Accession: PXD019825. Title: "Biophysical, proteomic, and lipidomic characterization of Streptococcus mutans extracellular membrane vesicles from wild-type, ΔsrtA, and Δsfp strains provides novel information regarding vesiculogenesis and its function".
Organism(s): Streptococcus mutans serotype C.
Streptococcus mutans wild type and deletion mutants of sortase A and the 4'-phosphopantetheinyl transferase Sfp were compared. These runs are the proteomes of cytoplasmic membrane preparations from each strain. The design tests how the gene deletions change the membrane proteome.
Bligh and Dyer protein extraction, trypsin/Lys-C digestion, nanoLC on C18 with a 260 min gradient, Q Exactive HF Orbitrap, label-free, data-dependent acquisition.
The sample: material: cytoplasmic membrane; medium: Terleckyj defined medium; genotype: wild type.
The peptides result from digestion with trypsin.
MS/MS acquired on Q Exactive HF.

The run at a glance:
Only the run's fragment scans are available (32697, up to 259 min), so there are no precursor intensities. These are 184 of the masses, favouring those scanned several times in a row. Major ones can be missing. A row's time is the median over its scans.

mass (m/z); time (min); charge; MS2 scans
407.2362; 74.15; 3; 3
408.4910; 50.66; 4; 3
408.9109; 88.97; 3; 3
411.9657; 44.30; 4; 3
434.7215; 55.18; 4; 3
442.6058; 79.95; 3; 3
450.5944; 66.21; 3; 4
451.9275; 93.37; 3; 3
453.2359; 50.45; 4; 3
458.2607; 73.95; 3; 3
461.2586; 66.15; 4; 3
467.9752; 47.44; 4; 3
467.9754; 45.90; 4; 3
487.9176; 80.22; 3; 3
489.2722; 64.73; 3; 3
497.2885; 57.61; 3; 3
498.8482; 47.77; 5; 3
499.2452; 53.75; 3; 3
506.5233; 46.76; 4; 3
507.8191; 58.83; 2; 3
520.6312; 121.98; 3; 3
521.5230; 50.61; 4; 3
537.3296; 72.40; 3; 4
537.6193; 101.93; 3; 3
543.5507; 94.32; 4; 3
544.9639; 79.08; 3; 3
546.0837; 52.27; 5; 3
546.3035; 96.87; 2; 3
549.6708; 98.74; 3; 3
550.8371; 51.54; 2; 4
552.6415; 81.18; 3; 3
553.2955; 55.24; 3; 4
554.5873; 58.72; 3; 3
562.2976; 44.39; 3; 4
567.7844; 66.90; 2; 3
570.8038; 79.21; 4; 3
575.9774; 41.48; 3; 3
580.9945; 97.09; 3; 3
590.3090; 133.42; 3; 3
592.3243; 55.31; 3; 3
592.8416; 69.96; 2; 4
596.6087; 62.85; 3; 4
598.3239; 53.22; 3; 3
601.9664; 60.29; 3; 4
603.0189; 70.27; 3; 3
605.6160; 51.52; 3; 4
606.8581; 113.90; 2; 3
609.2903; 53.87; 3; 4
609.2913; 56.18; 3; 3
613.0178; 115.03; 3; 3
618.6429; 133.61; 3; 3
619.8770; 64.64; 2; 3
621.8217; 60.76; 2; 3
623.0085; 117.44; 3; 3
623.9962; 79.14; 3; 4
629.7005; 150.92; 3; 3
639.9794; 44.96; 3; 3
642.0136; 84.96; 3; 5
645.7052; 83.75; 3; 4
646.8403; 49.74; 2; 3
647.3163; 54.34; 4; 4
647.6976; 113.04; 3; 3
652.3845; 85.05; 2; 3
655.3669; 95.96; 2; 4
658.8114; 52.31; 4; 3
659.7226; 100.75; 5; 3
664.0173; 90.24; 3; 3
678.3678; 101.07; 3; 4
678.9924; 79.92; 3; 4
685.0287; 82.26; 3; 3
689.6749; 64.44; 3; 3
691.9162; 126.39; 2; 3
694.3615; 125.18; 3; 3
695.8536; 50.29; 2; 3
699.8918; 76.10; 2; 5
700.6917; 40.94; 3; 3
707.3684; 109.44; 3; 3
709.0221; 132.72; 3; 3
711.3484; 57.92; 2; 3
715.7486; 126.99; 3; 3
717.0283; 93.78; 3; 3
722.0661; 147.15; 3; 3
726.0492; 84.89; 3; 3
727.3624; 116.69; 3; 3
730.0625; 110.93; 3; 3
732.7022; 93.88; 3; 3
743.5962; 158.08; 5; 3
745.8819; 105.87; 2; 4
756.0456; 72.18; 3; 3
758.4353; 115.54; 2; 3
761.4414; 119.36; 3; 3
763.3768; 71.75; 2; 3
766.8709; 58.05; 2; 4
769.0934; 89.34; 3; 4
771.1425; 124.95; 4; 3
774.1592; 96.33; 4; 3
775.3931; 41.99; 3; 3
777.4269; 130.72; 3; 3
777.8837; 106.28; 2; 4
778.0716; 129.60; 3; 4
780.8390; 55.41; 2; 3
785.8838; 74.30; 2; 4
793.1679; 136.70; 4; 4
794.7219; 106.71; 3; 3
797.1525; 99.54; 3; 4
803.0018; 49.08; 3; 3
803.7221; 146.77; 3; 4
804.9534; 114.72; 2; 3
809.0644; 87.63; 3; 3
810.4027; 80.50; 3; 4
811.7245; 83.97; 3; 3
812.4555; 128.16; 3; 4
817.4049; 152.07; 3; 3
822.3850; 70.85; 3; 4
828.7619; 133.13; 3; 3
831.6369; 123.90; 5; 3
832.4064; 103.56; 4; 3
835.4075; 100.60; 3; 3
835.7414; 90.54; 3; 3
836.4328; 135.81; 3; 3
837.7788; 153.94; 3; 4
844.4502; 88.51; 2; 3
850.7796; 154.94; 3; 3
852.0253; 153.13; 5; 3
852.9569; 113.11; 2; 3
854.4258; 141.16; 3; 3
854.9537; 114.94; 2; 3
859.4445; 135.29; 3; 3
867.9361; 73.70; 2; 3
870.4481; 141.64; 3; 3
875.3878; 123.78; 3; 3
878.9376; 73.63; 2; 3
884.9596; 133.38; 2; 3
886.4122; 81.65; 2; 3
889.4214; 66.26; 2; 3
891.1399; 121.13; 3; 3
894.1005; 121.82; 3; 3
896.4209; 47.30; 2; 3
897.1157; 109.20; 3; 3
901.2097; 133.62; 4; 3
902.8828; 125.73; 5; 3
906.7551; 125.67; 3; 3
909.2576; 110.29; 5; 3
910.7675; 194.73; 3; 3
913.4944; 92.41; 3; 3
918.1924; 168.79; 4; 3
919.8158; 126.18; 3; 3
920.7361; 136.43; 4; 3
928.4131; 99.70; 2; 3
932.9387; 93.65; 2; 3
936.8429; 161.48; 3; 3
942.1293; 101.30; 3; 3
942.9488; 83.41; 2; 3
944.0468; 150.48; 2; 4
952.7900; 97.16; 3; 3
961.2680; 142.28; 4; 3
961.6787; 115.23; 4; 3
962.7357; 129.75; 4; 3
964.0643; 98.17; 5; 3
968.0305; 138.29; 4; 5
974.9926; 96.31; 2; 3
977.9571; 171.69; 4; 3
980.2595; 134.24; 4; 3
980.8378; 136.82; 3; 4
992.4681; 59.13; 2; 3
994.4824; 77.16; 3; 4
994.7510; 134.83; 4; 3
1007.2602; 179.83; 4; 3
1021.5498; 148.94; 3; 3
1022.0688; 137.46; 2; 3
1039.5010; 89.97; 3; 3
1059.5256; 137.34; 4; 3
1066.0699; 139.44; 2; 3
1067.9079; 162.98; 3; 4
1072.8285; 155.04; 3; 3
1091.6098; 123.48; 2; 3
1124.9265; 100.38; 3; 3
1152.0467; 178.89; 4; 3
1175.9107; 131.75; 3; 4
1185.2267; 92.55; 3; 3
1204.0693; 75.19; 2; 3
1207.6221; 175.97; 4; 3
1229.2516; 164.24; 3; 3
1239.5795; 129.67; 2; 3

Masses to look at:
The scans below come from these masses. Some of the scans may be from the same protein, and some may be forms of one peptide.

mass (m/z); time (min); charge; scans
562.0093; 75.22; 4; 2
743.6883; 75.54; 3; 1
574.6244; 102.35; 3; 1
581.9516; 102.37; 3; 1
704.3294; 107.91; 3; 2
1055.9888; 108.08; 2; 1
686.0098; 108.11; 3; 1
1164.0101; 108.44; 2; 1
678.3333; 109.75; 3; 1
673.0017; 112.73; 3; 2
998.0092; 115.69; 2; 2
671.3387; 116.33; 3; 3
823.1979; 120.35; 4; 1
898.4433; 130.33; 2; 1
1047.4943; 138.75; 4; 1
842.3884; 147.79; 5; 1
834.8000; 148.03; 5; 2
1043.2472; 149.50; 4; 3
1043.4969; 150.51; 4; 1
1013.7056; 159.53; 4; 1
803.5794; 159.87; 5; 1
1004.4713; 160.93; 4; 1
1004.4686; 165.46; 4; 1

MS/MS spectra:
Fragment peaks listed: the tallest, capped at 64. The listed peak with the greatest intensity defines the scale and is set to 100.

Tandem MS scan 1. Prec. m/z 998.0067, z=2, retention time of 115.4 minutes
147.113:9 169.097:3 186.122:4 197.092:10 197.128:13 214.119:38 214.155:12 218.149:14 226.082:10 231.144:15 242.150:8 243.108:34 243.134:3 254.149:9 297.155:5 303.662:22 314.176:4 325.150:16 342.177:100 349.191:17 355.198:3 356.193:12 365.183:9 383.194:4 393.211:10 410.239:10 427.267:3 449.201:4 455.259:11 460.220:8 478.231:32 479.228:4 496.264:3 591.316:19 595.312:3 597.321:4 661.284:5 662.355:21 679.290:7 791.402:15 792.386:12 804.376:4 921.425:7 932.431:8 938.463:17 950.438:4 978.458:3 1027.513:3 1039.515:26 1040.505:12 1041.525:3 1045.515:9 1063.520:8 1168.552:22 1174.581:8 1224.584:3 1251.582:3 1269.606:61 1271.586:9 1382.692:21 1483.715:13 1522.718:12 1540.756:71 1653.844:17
Annotated peaks:
b3	342.18
y14	1540.76
y11	1269.61
b2	214.12
internal-NQ	243.11
y4	478.23
y9	1039.52
y10	1168.55
y6	662.36
y12	1382.69
y5	591.32
y8	938.46
y15	1653.84
y3	349.19
b3-NH3	325.15
y7	791.40
y2	218.15
y13	1483.72
internal-QI-CO	214.16
internal-NQI	356.19
b4	455.26
b2-NH3	197.09
y1	147.11
y4-H2O	460.22
internal-QI	242.15
y8-NH3	921.43
internal-TFEA	449.20
a2	186.12
y11-H2O	1251.58
internal-IE	243.13
a4	427.27
b6-H2O	595.31
Rank 1: VNQIGTLTETFEAIEMAK
Reliability: high, 99%
Other possibilities: none in contention
From: Enolase (eno, Q8DTS9)

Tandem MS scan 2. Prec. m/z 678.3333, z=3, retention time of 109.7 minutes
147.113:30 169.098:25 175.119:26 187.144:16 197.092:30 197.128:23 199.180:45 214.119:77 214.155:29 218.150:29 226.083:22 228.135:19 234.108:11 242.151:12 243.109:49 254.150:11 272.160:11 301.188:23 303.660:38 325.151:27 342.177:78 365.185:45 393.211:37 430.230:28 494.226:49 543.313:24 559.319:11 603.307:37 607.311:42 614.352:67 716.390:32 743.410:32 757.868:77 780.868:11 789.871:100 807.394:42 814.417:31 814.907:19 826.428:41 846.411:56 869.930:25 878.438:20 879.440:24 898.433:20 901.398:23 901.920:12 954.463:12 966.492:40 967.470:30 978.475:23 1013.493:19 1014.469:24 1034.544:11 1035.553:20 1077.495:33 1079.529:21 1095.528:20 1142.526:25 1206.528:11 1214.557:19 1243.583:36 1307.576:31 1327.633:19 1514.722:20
Against scan 1, the neutral mass is about 37.98 Da heavier. Shared peaks include that scan's b2, b3, y1 and y2. Moved by the same mass: scan 1's y10 to 1206.53, y11 to 1307.58.
Annotated peaks:
y14++	789.87
b3	342.18
b2	214.12
y14-CH4SO++	757.87
y6-CH4SO	614.35
y15++	846.41
y4	494.23
y3	365.19
y5	607.31
y7	807.39
y11-CH4SO	1243.58
y11	1307.58
y15-CH4SO++	814.42
b2-NH3	197.09
y1	147.11
y17++	967.47
y2	218.15
y4-CH4SO	430.23
b3-NH3	325.15
y10-CH4SO	1142.53
y5-CH4SO	543.31
y3-CH4SO	301.19
b9	978.48
b10	1079.53
y16-NH3++	901.92
y8	954.46
y14-H2O++	780.87
internal-IGT-H2O	254.15
internal-IGT	272.16
y10	1206.53
Rank 1: VNQIGTLTETFEAIEM[Oxidation]AK with a sodium ion in place of a proton (+21.982 Da); the site is not settled
Reliability: fairly high, 90%
Other possibilities: none in contention
From: Enolase (eno, Q8DTS9)

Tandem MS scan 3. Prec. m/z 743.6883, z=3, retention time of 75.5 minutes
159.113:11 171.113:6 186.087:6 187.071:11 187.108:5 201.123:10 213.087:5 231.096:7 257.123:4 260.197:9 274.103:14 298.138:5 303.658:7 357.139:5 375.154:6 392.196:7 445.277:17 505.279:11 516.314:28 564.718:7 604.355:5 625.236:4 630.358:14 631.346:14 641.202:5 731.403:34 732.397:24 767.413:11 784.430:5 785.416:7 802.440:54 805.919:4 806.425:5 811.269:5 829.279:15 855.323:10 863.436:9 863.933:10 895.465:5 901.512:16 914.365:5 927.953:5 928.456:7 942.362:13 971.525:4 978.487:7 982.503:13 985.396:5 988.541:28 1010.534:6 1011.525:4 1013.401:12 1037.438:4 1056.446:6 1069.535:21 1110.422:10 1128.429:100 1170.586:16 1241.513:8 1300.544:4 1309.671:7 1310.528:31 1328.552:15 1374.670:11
Annotated peaks:
b11	1128.43
y8	802.44
y7	731.40
b13-H2O	1310.53
y5	516.31
y10	988.54
y4	445.28
y9	901.51
b8	829.28
b13	1328.55
y6	630.36
b3	274.10
b9	942.36
b10	1013.40
internal-GE	187.07
internal-SV-CO	159.11
y17++ isotope	863.93
b11-H2O	1110.42
internal-IS	201.12
y2	260.20
y17++	863.44
b12	1241.51
y18++ isotope	928.46
internal-ET	231.10
y8-NH3	785.42
y19++	978.49
internal-VA	171.11
b4	375.15
internal-NA	186.09
a9	914.37
internal-ET-H2O	213.09
b8-H2O	811.27
b4-H2O	357.14
y18++	927.95
y8-H2O	784.43
b6	641.20
internal-SV	187.11
internal-AGQ	257.12
a13	1300.54
Rank 1: SGETEDSTIADISVATNAGQIK + a sodium ion in place of a proton (+21.982 Da) (site open)
Reliability: fairly high, 90%
Other possibilities: none in contention
From: Enolase (eno, Q8DTS9)

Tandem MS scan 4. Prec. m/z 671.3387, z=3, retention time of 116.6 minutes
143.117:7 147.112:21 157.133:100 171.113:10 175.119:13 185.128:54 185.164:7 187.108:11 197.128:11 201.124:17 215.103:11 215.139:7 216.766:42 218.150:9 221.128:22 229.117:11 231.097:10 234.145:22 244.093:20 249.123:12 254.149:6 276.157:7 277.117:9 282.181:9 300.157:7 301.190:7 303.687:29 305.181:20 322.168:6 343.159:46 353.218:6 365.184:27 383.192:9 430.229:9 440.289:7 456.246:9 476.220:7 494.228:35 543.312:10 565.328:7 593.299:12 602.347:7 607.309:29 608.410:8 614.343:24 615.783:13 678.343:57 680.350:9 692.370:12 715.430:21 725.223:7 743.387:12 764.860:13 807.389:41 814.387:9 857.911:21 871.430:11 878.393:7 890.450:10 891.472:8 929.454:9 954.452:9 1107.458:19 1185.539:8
Against scan 2, the neutral mass is about 20.98 Da lighter. Recurring here: that scan's y1, y2, y3, y4, y5, y7 and y8.
Annotated peaks:
y6	678.34
b3	343.16
y7	807.39
y4	494.23
y5	607.31
y3	365.18
y1	147.11
y2-NH3	201.12
y7-CH4SO	743.39
b2	215.10
a2	187.11
y16-H2O++	890.45
y5-CH4SO	543.31
y2	218.15
b4	456.25
y8	954.45
y4-CH4SO	430.23
y4-H2O	476.22
Rank 1: VN[Deamidated]QIGTLTETFEAIEM[Oxidation]AK
Reliability: fairly high, 95%
Other possibilities: none in contention
From: Enolase (eno, Q8DTS9)

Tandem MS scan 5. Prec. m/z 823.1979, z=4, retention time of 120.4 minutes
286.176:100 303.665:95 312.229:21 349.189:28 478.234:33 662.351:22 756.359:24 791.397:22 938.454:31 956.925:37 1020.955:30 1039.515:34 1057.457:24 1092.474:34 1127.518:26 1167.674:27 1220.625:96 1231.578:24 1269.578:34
Relative to scan 1, the neutral mass is about 1294.76 Da heavier. Recurring here: scan 1's y3, y4, y6, y7, y8, y9 and y11.
Annotated peaks:
y9	1039.52
y11	1269.58
y4	478.23
y8	938.45
y3	349.19
b12	1167.67
y6	662.35
y7	791.40
Rank 1: GIKEGAANSILIKVNQIGTLTETFEAIEMAK
Reliability: fairly high, 90%
Other possibilities: none in contention
From: Enolase (eno, Q8DTS9)

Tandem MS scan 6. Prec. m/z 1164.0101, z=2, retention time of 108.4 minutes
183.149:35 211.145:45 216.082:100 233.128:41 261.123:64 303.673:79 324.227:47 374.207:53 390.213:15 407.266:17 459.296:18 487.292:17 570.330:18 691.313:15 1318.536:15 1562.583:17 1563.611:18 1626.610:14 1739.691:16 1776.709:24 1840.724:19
Annotated peaks:
b2	261.12
b3	374.21
internal-PII	324.23
a2	233.13
y15	1840.72
b5-H2O	570.33
a4	459.30
b4	487.29
y14	1739.69
y3	390.21
y11-CH4SO	1318.54
y5	691.31
y13	1626.61
Rank 1: YPIITIEDAM[Oxidation]DENDWDGWK
Reliability: fairly high, 90%
Other possibilities: none in contention
From: Enolase (eno, Q8DTS9)

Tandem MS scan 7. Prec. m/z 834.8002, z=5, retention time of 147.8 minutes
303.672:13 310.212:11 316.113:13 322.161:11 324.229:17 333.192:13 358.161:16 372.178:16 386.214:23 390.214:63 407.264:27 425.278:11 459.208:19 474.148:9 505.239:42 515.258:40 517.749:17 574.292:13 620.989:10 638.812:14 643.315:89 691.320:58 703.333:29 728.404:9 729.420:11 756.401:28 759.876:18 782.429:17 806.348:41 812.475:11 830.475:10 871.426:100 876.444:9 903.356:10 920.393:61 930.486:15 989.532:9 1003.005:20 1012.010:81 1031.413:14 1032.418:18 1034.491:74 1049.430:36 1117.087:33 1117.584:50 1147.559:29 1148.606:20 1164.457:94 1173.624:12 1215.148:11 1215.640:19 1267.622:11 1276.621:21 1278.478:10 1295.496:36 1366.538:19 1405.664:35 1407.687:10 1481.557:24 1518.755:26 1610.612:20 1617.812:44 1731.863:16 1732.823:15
Annotated peaks:
b8	871.43
y9	1164.46
b6	643.32
b17++	1012.01
b9	1034.49
y3	390.21
y7	920.39
y5	691.32
b19++ isotope	1117.58
b14	1617.81
y4	505.24
y6	806.35
b5	515.26
y10	1295.50
y8	1049.43
b12	1405.66
b19++	1117.09
b12++	703.33
b7	756.40
b13	1518.76
y12	1481.56
b4	386.21
b11	1276.62
y13	1610.61
b17-H2O++	1003.01
b21-NH3++	1215.64
internal-TIED	459.21
y11	1366.54
b13++	759.88
y8-NH3	1032.42
b9++	517.75
internal-PII	324.23
internal-IED	358.16
internal-IEE	372.18
b15	1731.86
b16++	930.49
y8-H2O	1031.41
b11++	638.81
internal-EDA	316.11
b10++	574.29
y2	333.19
b20++	1173.62
b21-H2O++	1215.15
internal-PIIT	425.28
b6++	322.16
y7-NH3	903.36
y10-NH3	1278.48
a7	728.40
internal-DEND	474.15
Rank 1: RSAAEQIDYIEELVNKYPIITIEDAMDENDWDGWK
Reliability: high, 99%
Other possibilities: none in contention
From: Enolase (eno, Q8DTS9)

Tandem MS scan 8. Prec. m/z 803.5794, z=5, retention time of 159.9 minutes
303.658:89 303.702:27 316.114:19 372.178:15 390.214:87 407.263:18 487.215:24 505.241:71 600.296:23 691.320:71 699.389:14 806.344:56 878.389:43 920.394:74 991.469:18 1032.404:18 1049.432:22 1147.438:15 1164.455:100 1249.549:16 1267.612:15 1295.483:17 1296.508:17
Against scan 7, this peptide measures about 156.10 Da lighter. Shared peaks include scan 7's y3, y4, y5, y6, y7, y8, y9 and y10. Moved by the same mass: scan 7's b6 to 487.22 (b5 here), b7 to 600.30 (b6 here), b9 to 878.39 (b8 here), b12 to 1249.55 (b11 here).
Annotated peaks:
y9	1164.46
y3	390.21
y7	920.39
y5	691.32
y4	505.24
y6	806.34
b8	878.39
b5	487.22
b6	600.30
y8	1049.43
internal-EDA	316.11
b9	991.47
y8-NH3	1032.40
y10	1295.48
b11	1249.55
internal-IEE	372.18
y9-NH3	1147.44
Rank 1: SAAEQIDYIEELVNKYPIITIEDAMDENDWDGWK
Reliability: fairly high, 90%
Other possibilities: none in contention
From: Enolase (eno, Q8DTS9)

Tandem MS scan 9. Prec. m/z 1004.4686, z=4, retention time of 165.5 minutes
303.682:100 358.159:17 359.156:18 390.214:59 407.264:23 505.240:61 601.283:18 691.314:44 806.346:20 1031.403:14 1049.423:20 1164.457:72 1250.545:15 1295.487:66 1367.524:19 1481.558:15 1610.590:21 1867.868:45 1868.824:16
Relative to scan 8, the neutral mass is about 0.98 Da heavier. Shared peaks include that scan's y3, y4, y5, y6, y8, y9 and y10. Shifted by that mass: that scan's b6 to 601.28, b11 to 1250.55.
Annotated peaks:
y9	1164.46
y10	1295.49
y4	505.24
y3	390.21
b16	1867.87
y5	691.31
y13	1610.59
y6	806.35
y8	1049.42
b6	601.28
b4	359.16
internal-Q[Deamidated]ID	358.16
y12	1481.56
b11	1250.55
y8-H2O	1031.40
Rank 1: SAAEQ[Deamidated]IDYIEELVNKYPIITIEDAMDENDWDGWK
Reliability: medium, 75%
Other possibilities: SAAEQIDYIEELVNKYPIITIEDAMDENDWDGWK via the M+1 peak (very low, 5%)
From: Enolase (eno, Q8DTS9)

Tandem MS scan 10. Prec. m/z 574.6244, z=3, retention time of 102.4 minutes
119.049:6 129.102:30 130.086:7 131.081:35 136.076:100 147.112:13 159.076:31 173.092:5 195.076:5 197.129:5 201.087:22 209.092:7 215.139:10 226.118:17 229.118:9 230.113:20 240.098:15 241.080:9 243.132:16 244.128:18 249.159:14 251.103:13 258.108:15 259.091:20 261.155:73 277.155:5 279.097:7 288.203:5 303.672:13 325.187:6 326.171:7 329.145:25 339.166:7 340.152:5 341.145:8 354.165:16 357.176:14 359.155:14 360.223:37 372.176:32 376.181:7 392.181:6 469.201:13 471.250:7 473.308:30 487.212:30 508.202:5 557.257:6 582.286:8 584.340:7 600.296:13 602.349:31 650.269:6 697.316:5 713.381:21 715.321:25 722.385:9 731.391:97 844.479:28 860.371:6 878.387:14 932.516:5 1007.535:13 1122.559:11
Compared with scan 8, the neutral mass is about 2292.01 Da lighter. The peaks in common include scan 8's b5, b6 and b8.
Annotated peaks:
imm(Y)	136.08
y6	731.39
y2	261.16
y3	360.22
y2++	131.08
internal-IEE	372.18
b2	159.08
y5	602.35
b5	487.21
y4	473.31
y1-H2O	129.10
y7	844.48
b7	715.32
internal-AEQ	329.15
internal-AE	201.09
y6-H2O	713.38
internal-EE	259.09
b3	230.11
y2-NH3	244.13
internal-IEE-H2O	354.17
internal-IE	243.13
internal-EQ	258.11
internal-EQ-H2O	240.10
internal-YI-CO	249.16
internal-QID	357.18
b4	359.16
b8	878.39
y8	1007.54
y1	147.11
internal-DY-CO	251.10
b6	600.30
b5-H2O	469.20
y9	1122.56
internal-IE-CO	215.14
internal-ID	229.12
internal-EE-H2O	241.08
b4-H2O	341.15
b6-H2O	582.29
y5-H2O	584.34
y1-NH3	130.09
internal-DY	279.10
internal-IDY	392.18
b8-H2O	860.37
internal-AE-CO	173.09
b7-H2O	697.32
internal-YI	277.16
Rank 1: SAAEQIDYIEELVNK
Reliability: high, 99%
Other possibilities: none in contention
From: Enolase (eno, Q8DTS9)

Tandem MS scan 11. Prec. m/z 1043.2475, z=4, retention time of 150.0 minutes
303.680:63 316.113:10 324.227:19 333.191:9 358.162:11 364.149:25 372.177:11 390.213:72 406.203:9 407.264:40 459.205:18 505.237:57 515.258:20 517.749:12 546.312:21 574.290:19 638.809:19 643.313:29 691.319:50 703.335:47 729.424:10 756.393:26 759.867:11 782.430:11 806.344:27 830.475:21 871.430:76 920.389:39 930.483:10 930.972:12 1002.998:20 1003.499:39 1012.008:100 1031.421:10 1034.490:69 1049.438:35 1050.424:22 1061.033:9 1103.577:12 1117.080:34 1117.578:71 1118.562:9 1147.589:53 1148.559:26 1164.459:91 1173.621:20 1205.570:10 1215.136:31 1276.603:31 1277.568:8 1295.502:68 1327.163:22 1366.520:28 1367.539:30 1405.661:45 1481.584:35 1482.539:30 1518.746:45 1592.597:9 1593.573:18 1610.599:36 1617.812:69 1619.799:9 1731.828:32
The same neutral mass as scan 7, at another charge, but 2 min later. Shared peaks include that scan's y6, y7, y8, y9, y10, y11, y12 and y13.
Annotated peaks:
b17++	1012.01
y9	1164.46
b8	871.43
y3	390.21
b19++ isotope	1117.58
b9	1034.49
b14	1617.81
y10	1295.50
y4	505.24
b10	1147.59
y5	691.32
b12++	703.34
b13	1518.75
b12	1405.66
b17-NH3++	1003.50
y7	920.39
y13	1610.60
y12	1481.58
y8	1049.44
b19++	1117.08
b15	1731.83
b11	1276.60
b21-H2O++	1215.14
b6	643.31
y11	1366.52
y6	806.34
b7	756.39
b5	515.26
b20++	1173.62
b17-H2O++	1003.00
b10++	574.29
b11++	638.81
internal-PII	324.23
internal-TIED	459.21
y13-NH3	1593.57
b9++	517.75
internal-IEE	372.18
b13++	759.87
internal-IED	358.16
y8-H2O	1031.42
internal-EDA	316.11
b16++	930.48
y2	333.19
y13-H2O	1592.60
Rank 1: RSAAEQIDYIEELVNKYPIITIEDAMDENDWDGWK
Reliability: high, 99%
Other possibilities: none in contention
From: Enolase (eno, Q8DTS9)

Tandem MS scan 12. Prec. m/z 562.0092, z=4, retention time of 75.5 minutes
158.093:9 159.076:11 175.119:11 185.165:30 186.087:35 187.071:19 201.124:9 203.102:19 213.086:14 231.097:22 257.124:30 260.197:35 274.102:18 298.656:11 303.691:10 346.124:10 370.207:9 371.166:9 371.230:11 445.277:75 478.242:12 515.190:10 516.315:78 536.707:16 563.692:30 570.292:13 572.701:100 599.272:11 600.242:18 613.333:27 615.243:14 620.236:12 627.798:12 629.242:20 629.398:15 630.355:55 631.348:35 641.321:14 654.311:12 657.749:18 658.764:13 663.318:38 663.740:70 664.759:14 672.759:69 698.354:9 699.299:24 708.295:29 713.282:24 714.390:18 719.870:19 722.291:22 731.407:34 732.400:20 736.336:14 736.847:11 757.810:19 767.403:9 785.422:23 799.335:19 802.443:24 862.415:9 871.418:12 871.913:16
Relative to scan 3, this peptide measures about 15.96 Da heavier. The peaks in common include scan 3's b3, y2, y4, y5, y6, y7 and y8. Moved by the same mass, divided by the ion's charge: that scan's y17++ to 871.42.
Annotated peaks:
y5	516.32
y4	445.28
y6	630.36
y13++	663.32
y2	260.20
y7	731.41
internal-AGQ	257.12
y6-NH3	613.33
y8	802.44
y8-NH3	785.42
y14++	719.87
b3	274.10
y17++ isotope	871.91
y12++	627.80
y17++	871.42
y13-H2O++	654.31
y3-NH3	371.23
internal-TED	346.12
internal-NAGQ	371.17
internal-AGQI	370.21
y17-H2O++	862.42
Rank 1: SGETEDSTIADISVATNAGQIK with a calcium ion in place of two protons (+37.947 Da); the site is not settled
Reliability: fairly high, 90%
Other possibilities: none in contention
From: Enolase (eno, Q8DTS9)

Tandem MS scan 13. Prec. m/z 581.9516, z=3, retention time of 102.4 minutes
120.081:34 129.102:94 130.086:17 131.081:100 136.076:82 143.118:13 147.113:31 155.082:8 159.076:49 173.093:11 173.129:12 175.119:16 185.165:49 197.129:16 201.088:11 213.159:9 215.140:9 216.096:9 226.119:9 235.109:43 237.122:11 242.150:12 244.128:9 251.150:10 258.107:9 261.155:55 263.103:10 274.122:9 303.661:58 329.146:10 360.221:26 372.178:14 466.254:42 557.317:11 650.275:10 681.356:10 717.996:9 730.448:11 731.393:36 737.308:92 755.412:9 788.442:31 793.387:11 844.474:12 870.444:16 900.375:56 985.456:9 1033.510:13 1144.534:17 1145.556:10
Compared with scan 10, this peptide measures about 21.98 Da heavier. The peaks in common include that scan's b2, y1, y2, y2++, y3, y6 and y7. Moved by the same mass: that scan's b7 to 737.31, b8 to 900.38, y9 to 1144.53.
Annotated peaks:
y2++	131.08
y1-H2O	129.10
b7	737.31
imm(Y)	136.08
b8	900.38
y2	261.16
b2	159.08
internal-LV-CO	185.17
y6	731.39
y1	147.11
y3	360.22
y9	1144.53
y1-NH3	130.09
internal-IEE	372.18
internal-QI	242.15
y7	844.47
y13++	793.39
internal-AE	201.09
internal-AE-CO	173.09
internal-AEQ	329.15
internal-LV	213.16
y2-NH3	244.13
internal-EQ	258.11
Rank 1: SAAEQIDYIEELVNK plus a sodium ion in place of a proton (+21.982 Da), site not determined
Reliability: fairly high, 90%
Other possibilities: none in contention
From: Enolase (eno, Q8DTS9)

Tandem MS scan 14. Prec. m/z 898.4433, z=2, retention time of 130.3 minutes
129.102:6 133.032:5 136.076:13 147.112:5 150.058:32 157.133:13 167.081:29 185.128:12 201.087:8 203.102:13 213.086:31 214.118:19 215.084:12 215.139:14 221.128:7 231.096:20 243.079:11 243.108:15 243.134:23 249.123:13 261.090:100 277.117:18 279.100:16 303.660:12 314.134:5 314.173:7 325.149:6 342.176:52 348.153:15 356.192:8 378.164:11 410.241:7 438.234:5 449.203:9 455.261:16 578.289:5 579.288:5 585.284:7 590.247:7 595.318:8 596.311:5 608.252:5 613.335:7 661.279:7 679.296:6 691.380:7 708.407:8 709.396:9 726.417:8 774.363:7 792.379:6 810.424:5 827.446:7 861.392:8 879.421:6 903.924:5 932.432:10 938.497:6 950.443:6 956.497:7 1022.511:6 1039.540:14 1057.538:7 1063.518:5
Compared with scan 1, the neutral mass is about 199.13 Da lighter. The peaks in common include that scan's b2, b3 and b4. Moved by the same mass: that scan's y4 to 279.10 (y2 here).
Annotated peaks:
y2-H2O	261.09
b3	342.18
y1	150.06
internal-TE-H2O	213.09
internal-IE	243.13
internal-TE	231.10
b2	214.12
internal-FE	277.12
b4	455.26
y2	279.10
internal-NQ	243.11
internal-FEA	348.15
internal-TL	215.14
b10-H2O	1039.54
internal-AI-CO	157.13
internal-TE-CO	203.10
internal-TF	249.12
internal-AI	185.13
internal-ETF	378.16
b7-NH3	709.40
internal-TFEA	449.20
b6-H2O	595.32
b7	726.42
b7-H2O	708.41
internal-NQI	356.19
internal-EA	201.09
internal-TF-CO	221.13
b9	956.50
b8	827.45
b6	613.34
b10	1057.54
internal-EAI	314.17
b9-H2O	938.50
b3-NH3	325.15
b4-NH3	438.23
b8-NH3	810.42
b6-NH3	596.31
Rank 1: VNQIGTLTETFEAIEM
Reliability: high, 99%
Other possibilities: none in contention
From: Enolase (eno, Q8DTS9)

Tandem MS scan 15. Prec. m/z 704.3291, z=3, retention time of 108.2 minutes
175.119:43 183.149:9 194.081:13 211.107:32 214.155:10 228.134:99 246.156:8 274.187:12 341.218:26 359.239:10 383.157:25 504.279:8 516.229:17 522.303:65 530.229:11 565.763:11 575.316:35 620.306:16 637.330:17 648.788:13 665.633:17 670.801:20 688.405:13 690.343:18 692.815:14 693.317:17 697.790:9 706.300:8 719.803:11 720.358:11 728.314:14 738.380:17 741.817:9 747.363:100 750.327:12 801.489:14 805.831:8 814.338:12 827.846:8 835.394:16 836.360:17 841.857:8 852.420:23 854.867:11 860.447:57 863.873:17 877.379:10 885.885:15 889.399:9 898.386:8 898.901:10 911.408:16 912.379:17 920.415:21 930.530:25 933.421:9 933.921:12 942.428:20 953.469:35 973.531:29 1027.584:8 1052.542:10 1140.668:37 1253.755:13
Annotated peaks:
b2	228.13
y4	522.30
y1	175.12
y8	953.47
b2-NH3	211.11
b3	341.22
y7	852.42
y16++	942.43
y6	738.38
y5	637.33
b8	912.38
y5-NH3	620.31
y7-NH3	835.39
y15++	885.89
y16-NH3++	933.92
y12++	750.33
y9	1052.54
y15-NH3++	877.38
y3	359.24
y16-H2O++	933.42
y12-NH3++	741.82
y2	246.16
Rank 1: VQLVGDDFFVTNTDYLAR with a calcium ion in place of two protons (+37.947 Da); the site is not settled
Reliability: fairly high, 90%
Other possibilities: none in contention
From: Enolase (eno, Q8DTS9)

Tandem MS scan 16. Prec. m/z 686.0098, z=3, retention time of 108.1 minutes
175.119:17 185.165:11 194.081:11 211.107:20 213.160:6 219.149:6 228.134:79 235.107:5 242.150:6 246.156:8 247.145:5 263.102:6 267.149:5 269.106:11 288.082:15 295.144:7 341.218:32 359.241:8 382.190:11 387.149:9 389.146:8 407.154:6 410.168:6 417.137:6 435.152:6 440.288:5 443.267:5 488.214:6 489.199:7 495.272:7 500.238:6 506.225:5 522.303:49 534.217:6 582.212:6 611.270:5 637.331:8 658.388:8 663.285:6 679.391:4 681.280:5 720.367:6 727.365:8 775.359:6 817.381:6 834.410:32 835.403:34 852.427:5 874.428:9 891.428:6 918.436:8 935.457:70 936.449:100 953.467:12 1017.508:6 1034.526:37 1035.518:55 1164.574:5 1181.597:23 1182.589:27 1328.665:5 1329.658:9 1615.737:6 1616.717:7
Annotated peaks: no ion series assigned
Rank 1: no reliable match

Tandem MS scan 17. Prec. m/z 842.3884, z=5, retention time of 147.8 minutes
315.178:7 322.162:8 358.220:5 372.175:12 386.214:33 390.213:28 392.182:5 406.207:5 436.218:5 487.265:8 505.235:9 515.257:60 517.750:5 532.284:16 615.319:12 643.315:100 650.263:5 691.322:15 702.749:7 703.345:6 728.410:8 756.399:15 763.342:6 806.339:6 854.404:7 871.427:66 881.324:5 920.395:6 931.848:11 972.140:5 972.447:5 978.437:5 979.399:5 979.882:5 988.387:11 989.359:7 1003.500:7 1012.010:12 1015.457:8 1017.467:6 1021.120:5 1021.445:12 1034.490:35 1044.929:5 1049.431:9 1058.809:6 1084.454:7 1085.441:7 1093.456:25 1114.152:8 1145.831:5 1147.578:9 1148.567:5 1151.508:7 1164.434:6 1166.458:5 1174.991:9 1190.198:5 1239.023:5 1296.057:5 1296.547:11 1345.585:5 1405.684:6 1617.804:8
Against scan 7, the neutral mass is about 37.94 Da heavier. The peaks in common include scan 7's b14, b17++, y3, y4, y5, y6, y7 and y8.
Annotated peaks:
b6	643.32
b8	871.43
b5	515.26
b9	1034.49
b4	386.21
y3	390.21
y18++	1093.46
y5	691.32
b7	756.40
internal-IEE	372.18
b17++	1012.01
a6	615.32
y25+++ isotope	1021.45
y16++	988.39
y15++	931.85
b10	1147.58
y4	505.24
y19++	1174.99
y8	1049.43
a5	487.27
b14	1617.80
b6++	322.16
y18-H2O++	1084.45
b3	315.18
b17-NH3++	1003.50
y28+++	1151.51
b8-NH3	854.40
y11++	702.75
y6	806.34
y7	920.40
b9-NH3	1017.47
y26+++	1058.81
a4	358.22
internal-IDY	392.18
y19-NH3++	1166.46
internal-NKY	406.21
y22++	1345.59
b8++	436.22
y17++	1044.93
y21++	1296.06
y20++	1239.02
y16-NH3++	979.88
b9++	517.75
y14++	881.32
y25+++	1021.12
Rank 1: RSAAEQIDYIEELVNKYPIITIEDAMDENDWDGWK + a calcium ion in place of two protons (+37.947 Da) (site open)
Reliability: fairly high, 90%
Other possibilities: none in contention
From: Enolase (eno, Q8DTS9)

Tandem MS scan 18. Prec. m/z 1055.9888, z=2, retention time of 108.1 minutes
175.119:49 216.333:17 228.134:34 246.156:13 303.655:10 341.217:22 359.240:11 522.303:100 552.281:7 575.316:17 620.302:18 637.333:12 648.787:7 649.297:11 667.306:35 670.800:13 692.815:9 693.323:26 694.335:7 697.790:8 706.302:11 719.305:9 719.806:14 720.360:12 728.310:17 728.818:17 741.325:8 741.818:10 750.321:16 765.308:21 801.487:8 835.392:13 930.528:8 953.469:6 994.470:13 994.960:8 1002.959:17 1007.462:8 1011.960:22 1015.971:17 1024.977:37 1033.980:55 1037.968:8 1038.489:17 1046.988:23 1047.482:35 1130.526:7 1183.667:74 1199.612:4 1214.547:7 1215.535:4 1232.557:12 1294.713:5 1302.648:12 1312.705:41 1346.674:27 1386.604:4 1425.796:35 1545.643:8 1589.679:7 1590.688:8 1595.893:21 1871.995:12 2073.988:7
Same neutral mass as scan 15, in a different charge state and at about the same time. A modification may sit on another residue here, which would move the fragments between the two sites. Recurring here: that scan's b2, b3, y1, y2, y3, y4, y5 and y8.
Annotated peaks:
y4	522.30
y1	175.12
precursor-NH3++	1047.48
b2	228.13
y11	1346.67
precursor-H2O++	1046.99
b3	341.22
b7	765.31
y5-NH3	620.30
y7-NH3	835.39
y2	246.16
y5	637.33
y6-H2O	720.36
y3	359.24
b14 isotope	1590.69
b14	1589.68
y8	953.47
y10	1199.61
Rank 1: VQLVGDDFFVTNTDYLAR with a calcium ion in place of two protons (+37.947 Da); the site is not settled
Reliability: fairly high, 90%
Other possibilities: none in contention
From: Enolase (eno, Q8DTS9)

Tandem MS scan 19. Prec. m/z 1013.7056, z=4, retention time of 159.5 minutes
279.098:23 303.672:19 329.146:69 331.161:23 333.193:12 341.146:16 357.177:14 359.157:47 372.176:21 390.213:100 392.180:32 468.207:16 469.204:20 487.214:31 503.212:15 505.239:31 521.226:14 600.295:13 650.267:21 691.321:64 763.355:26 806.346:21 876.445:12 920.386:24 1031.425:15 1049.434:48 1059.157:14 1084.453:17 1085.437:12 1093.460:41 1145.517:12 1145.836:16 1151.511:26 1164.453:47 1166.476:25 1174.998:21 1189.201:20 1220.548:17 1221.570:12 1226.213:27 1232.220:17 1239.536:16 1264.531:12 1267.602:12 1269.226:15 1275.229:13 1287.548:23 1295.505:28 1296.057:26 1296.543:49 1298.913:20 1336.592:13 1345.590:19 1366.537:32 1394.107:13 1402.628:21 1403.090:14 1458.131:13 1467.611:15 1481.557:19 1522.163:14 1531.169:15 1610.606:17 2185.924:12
Against scan 8, this peptide measures about 37.93 Da heavier. Shared peaks include scan 8's y3, y4, y5, y6, y7, y8, y9 and y10.
Annotated peaks:
y3	390.21
internal-AEQ	329.15
y5	691.32
y8	1049.43
y9	1164.45
b4	359.16
y18++	1093.46
internal-IDY	392.18
y11	1366.54
b5	487.21
y4	505.24
y10	1295.51
y28+++	1151.51
y21++	1296.06
y19-NH3++	1166.48
y7	920.39
internal-DY	279.10
y21-NH3++	1287.55
a4	331.16
y6	806.35
y19++	1175.00
internal-IEE	372.18
b5-H2O	469.20
y29+++	1189.20
y22++	1345.59
y12	1481.56
y18-H2O++	1084.45
b4-H2O	341.15
y25++	1531.17
y8-H2O	1031.43
y25-H2O++	1522.16
internal-DYIE	521.23
internal-QID	357.18
y22-H2O++	1336.59
y24-NH3++	1458.13
b6	600.30
y18	2185.92
y2	333.19
Rank 1: SAAEQIDYIEELVNKYPIITIEDAMDENDWDGWK + a calcium ion in place of two protons (+37.947 Da) (site open)
Reliability: fairly high, 90%
Other possibilities: none in contention
From: Enolase (eno, Q8DTS9)

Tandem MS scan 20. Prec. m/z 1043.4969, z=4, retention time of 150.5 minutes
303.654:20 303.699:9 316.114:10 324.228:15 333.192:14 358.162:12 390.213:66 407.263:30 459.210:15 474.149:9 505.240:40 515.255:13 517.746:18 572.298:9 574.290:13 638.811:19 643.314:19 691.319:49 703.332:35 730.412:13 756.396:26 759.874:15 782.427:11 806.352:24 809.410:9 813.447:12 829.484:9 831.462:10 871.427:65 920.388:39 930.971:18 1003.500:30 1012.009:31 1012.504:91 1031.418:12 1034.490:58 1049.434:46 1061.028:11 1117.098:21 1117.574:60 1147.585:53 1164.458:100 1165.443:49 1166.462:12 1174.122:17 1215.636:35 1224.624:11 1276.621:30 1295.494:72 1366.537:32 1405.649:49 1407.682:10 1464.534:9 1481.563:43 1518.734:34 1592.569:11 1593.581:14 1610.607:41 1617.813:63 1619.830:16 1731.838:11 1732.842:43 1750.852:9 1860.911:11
Compared with scan 7, this peptide measures about 0.99 Da heavier. Shared peaks include that scan's y6, y7, y8, y9, y10, y11, y12 and y13. Shifted by that mass, divided by the ion's charge: scan 7's b15 to 1732.84, b16++ to 930.97, b17++ to 1012.50, b19++ to 1117.57, b20++ to 1174.12.
Annotated peaks:
y9	1164.46
b17++	1012.50
y10	1295.49
y3	390.21
b8	871.43
b14	1617.81
b19++	1117.57
b9	1034.49
b10	1147.59
b12	1405.65
y5	691.32
y8	1049.43
b15	1732.84
y12	1481.56
y13	1610.61
y4	505.24
y7	920.39
b12++	703.33
b21-H2O++	1215.64
b13	1518.73
y11	1366.54
b17-H2O++	1003.50
b11	1276.62
b7	756.40
y6	806.35
b6	643.31
b11++	638.81
b9++	517.75
b16++	930.97
b20++	1174.12
internal-TIED	459.21
b13++	759.87
internal-PII	324.23
y2	333.19
y13-NH3	1593.58
b10++	574.29
b5	515.26
y8-H2O	1031.42
internal-IED	358.16
b21++	1224.62
b18++	1061.03
internal-EDA	316.11
b14++	809.41
internal-DEND	474.15
y12-NH3	1464.53
Rank 1: RSAAEQIDYIEELVN[Deamidated]KYPIITIEDAMDENDWDGWK
Reliability: high, 98%
Other possibilities: none in contention
From: Enolase (eno, Q8DTS9)

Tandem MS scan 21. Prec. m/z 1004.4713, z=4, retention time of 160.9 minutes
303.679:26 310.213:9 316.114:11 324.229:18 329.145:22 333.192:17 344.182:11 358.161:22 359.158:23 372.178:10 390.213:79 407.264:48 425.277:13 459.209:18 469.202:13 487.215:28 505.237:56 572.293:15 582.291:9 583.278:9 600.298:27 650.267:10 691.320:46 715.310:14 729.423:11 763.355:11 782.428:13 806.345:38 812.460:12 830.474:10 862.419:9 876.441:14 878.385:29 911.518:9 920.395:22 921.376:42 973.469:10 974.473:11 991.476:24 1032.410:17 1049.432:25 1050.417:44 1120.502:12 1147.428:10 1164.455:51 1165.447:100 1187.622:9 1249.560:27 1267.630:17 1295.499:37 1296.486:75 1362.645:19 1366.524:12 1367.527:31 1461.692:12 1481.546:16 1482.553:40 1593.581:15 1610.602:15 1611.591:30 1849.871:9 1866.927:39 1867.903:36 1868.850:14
Relative to scan 8, the neutral mass is about 1.00 Da heavier. Shared peaks include scan 8's b6, b8, b9, b11, y3, y4, y5 and y6. Moved by the same mass: scan 8's y7 to 921.38, y8 to 1050.42, y9 to 1165.45, y10 to 1296.49.
Annotated peaks:
y9	1165.45
y3	390.21
y10	1296.49
y4	505.24
y5	691.32
y8	1050.42
y7	921.38
y12	1482.55
b16	1866.93
y6	806.35
y11	1367.53
y13	1611.59
b8	878.39
b5	487.22
b6	600.30
b11	1249.56
b9	991.48
b4	359.16
internal-IED	358.16
internal-AEQ	329.15
b12	1362.65
internal-TIED	459.21
internal-PII	324.23
y2	333.19
y8-H2O	1032.41
y13-H2O	1593.58
b5-H2O	469.20
internal-PIIT	425.28
b10	1120.50
b9-H2O isotope	974.47
internal-TIE	344.18
internal-EDA	316.11
b9-H2O	973.47
internal-IEE	372.18
y9-H2O	1147.43
b16-NH3	1849.87
b6-NH3	583.28
b6-H2O	582.29
Rank 1: SAAEQIDYIEELVNKYPIITIEDAMDEN[Deamidated]DWDGWK
Reliability: high, 98%
Other possibilities: none in contention
From: Enolase (eno, Q8DTS9)

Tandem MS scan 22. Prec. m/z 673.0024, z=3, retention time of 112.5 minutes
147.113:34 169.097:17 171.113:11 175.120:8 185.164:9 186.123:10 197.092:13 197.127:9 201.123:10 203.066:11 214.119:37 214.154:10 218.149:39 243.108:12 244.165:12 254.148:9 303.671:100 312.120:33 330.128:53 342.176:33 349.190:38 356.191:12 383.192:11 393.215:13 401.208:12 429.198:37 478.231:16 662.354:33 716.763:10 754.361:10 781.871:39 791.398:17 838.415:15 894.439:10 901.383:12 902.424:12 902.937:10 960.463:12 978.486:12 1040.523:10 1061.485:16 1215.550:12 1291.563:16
Compared with scan 2, this peptide measures about 15.99 Da lighter. Recurring here: scan 2's b2, b3, y1 and y2. Shifted by that mass, divided by the ion's charge: scan 2's y3 to 349.19, y4 to 478.23, y14++ to 781.87, y15++ to 838.42.
Annotated peaks:
y2	218.15
y14++	781.87
y3	349.19
b2	214.12
y1	147.11
y6	662.35
b3	342.18
y4	478.23
y9	1061.49
y15++	838.42
b2-NH3	197.09
internal-NQ	243.11
internal-NQI	356.19
internal-IG	171.11
y2-NH3	201.12
b10-NH3	1040.52
a2	186.12
Rank 1: VNQIGTLTETFEAIEMAK and a sodium ion in place of a proton (+21.982 Da), position not fixed by the fragments
Reliability: fairly high, 90%
Other possibilities: none in contention
From: Enolase (eno, Q8DTS9)

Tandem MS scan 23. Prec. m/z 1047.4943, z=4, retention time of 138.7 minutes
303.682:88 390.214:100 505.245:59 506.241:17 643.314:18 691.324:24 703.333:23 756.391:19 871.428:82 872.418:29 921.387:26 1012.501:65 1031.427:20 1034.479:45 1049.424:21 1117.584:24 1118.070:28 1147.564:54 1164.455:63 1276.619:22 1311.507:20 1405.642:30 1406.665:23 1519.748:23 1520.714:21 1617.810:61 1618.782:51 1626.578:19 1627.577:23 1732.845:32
Compared with scan 20, the neutral mass is about 15.99 Da heavier. The peaks in common include scan 20's b15, b17++, b19++, y3, y4, y5, y8 and y9. Shifted by that mass: that scan's y10 to 1311.51, y13 to 1626.58.
Annotated peaks:
y3	390.21
b8	871.43
b17++	1012.50
y9	1164.46
b14	1617.81
y4	505.25
b10	1147.56
b9	1034.48
b15	1732.85
b12	1405.64
y5	691.32
b19++	1117.58
y13 isotope	1627.58
b12++	703.33
b11	1276.62
y25++	1520.71
y8	1049.42
y8-H2O	1031.43
y10	1311.51
y13	1626.58
b7	756.39
b6	643.31
Rank 1: RSAAEQIDYIEELVN[Deamidated]KYPIITIEDAM[Oxidation]DENDWDGWK
Reliability: medium, 80%
Other possibilities: RSAAEQIDYIEELVNKYPIITIEDAM[Oxidation]DENDWDGWK via the M+1 peak (very low, 10%)
From: Enolase (eno, Q8DTS9)

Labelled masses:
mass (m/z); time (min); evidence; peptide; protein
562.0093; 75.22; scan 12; SGETEDSTIADISVATNAGQIK with a calcium ion in place of two protons (+37.947 Da); the site is not settled; eno
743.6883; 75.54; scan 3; SGETEDSTIADISVATNAGQIK plus a sodium ion in place of a proton (+21.982 Da), site not determined; eno
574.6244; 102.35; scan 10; SAAEQIDYIEELVNK; eno
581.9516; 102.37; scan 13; SAAEQIDYIEELVNK plus a sodium ion in place of a proton (+21.982 Da), site not determined; eno
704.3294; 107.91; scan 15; VQLVGDDFFVTNTDYLAR plus a calcium ion in place of two protons (+37.947 Da), site not determined; eno
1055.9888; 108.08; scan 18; VQLVGDDFFVTNTDYLAR, carrying a calcium ion in place of two protons (+37.947 Da) at an undetermined site; eno
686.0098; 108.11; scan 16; no label; -
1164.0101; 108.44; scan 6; YPIITIEDAM[Oxidation]DENDWDGWK; eno
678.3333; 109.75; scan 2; VNQIGTLTETFEAIEM[Oxidation]AK and a sodium ion in place of a proton (+21.982 Da), position not fixed by the fragments; eno
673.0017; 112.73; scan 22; VNQIGTLTETFEAIEMAK with a sodium ion in place of a proton (+21.982 Da) (unlocalised); eno
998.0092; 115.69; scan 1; VNQIGTLTETFEAIEMAK; eno
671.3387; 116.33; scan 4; VN[Deamidated]QIGTLTETFEAIEM[Oxidation]AK; eno
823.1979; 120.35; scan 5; GIKEGAANSILIKVNQIGTLTETFEAIEMAK; eno
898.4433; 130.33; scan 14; VNQIGTLTETFEAIEM; eno
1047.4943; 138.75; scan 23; RSAAEQIDYIEELVN[Deamidated]KYPIITIEDAM[Oxidation]DENDWDGWK (uncertain); eno
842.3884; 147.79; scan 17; RSAAEQIDYIEELVNKYPIITIEDAMDENDWDGWK + a calcium ion in place of two protons (+37.947 Da) (site open); eno
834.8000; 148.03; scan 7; RSAAEQIDYIEELVNKYPIITIEDAMDENDWDGWK; eno
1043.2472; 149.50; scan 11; RSAAEQIDYIEELVNKYPIITIEDAMDENDWDGWK; eno
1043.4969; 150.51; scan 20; RSAAEQIDYIEELVN[Deamidated]KYPIITIEDAMDENDWDGWK; eno
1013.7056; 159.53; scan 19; SAAEQIDYIEELVNKYPIITIEDAMDENDWDGWK plus a calcium ion in place of two protons (+37.947 Da), site not determined; eno
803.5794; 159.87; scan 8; SAAEQIDYIEELVNKYPIITIEDAMDENDWDGWK; eno
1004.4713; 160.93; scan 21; SAAEQIDYIEELVNKYPIITIEDAMDEN[Deamidated]DWDGWK; eno
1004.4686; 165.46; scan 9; SAAEQ[Deamidated]IDYIEELVNKYPIITIEDAMDENDWDGWK (uncertain); eno

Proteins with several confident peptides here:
- Scans 1, 2, 3, 4, 5, 6, 7, 8, 9, 10, 11, 12, 13, 14, 15, 17, 18, 19, 20, 21, 22 and 23: 9 peptides of Enolase (eno, Q8DTS9). These scans cover residues 267-301, 311-359 and 371-392 of its 432 residues.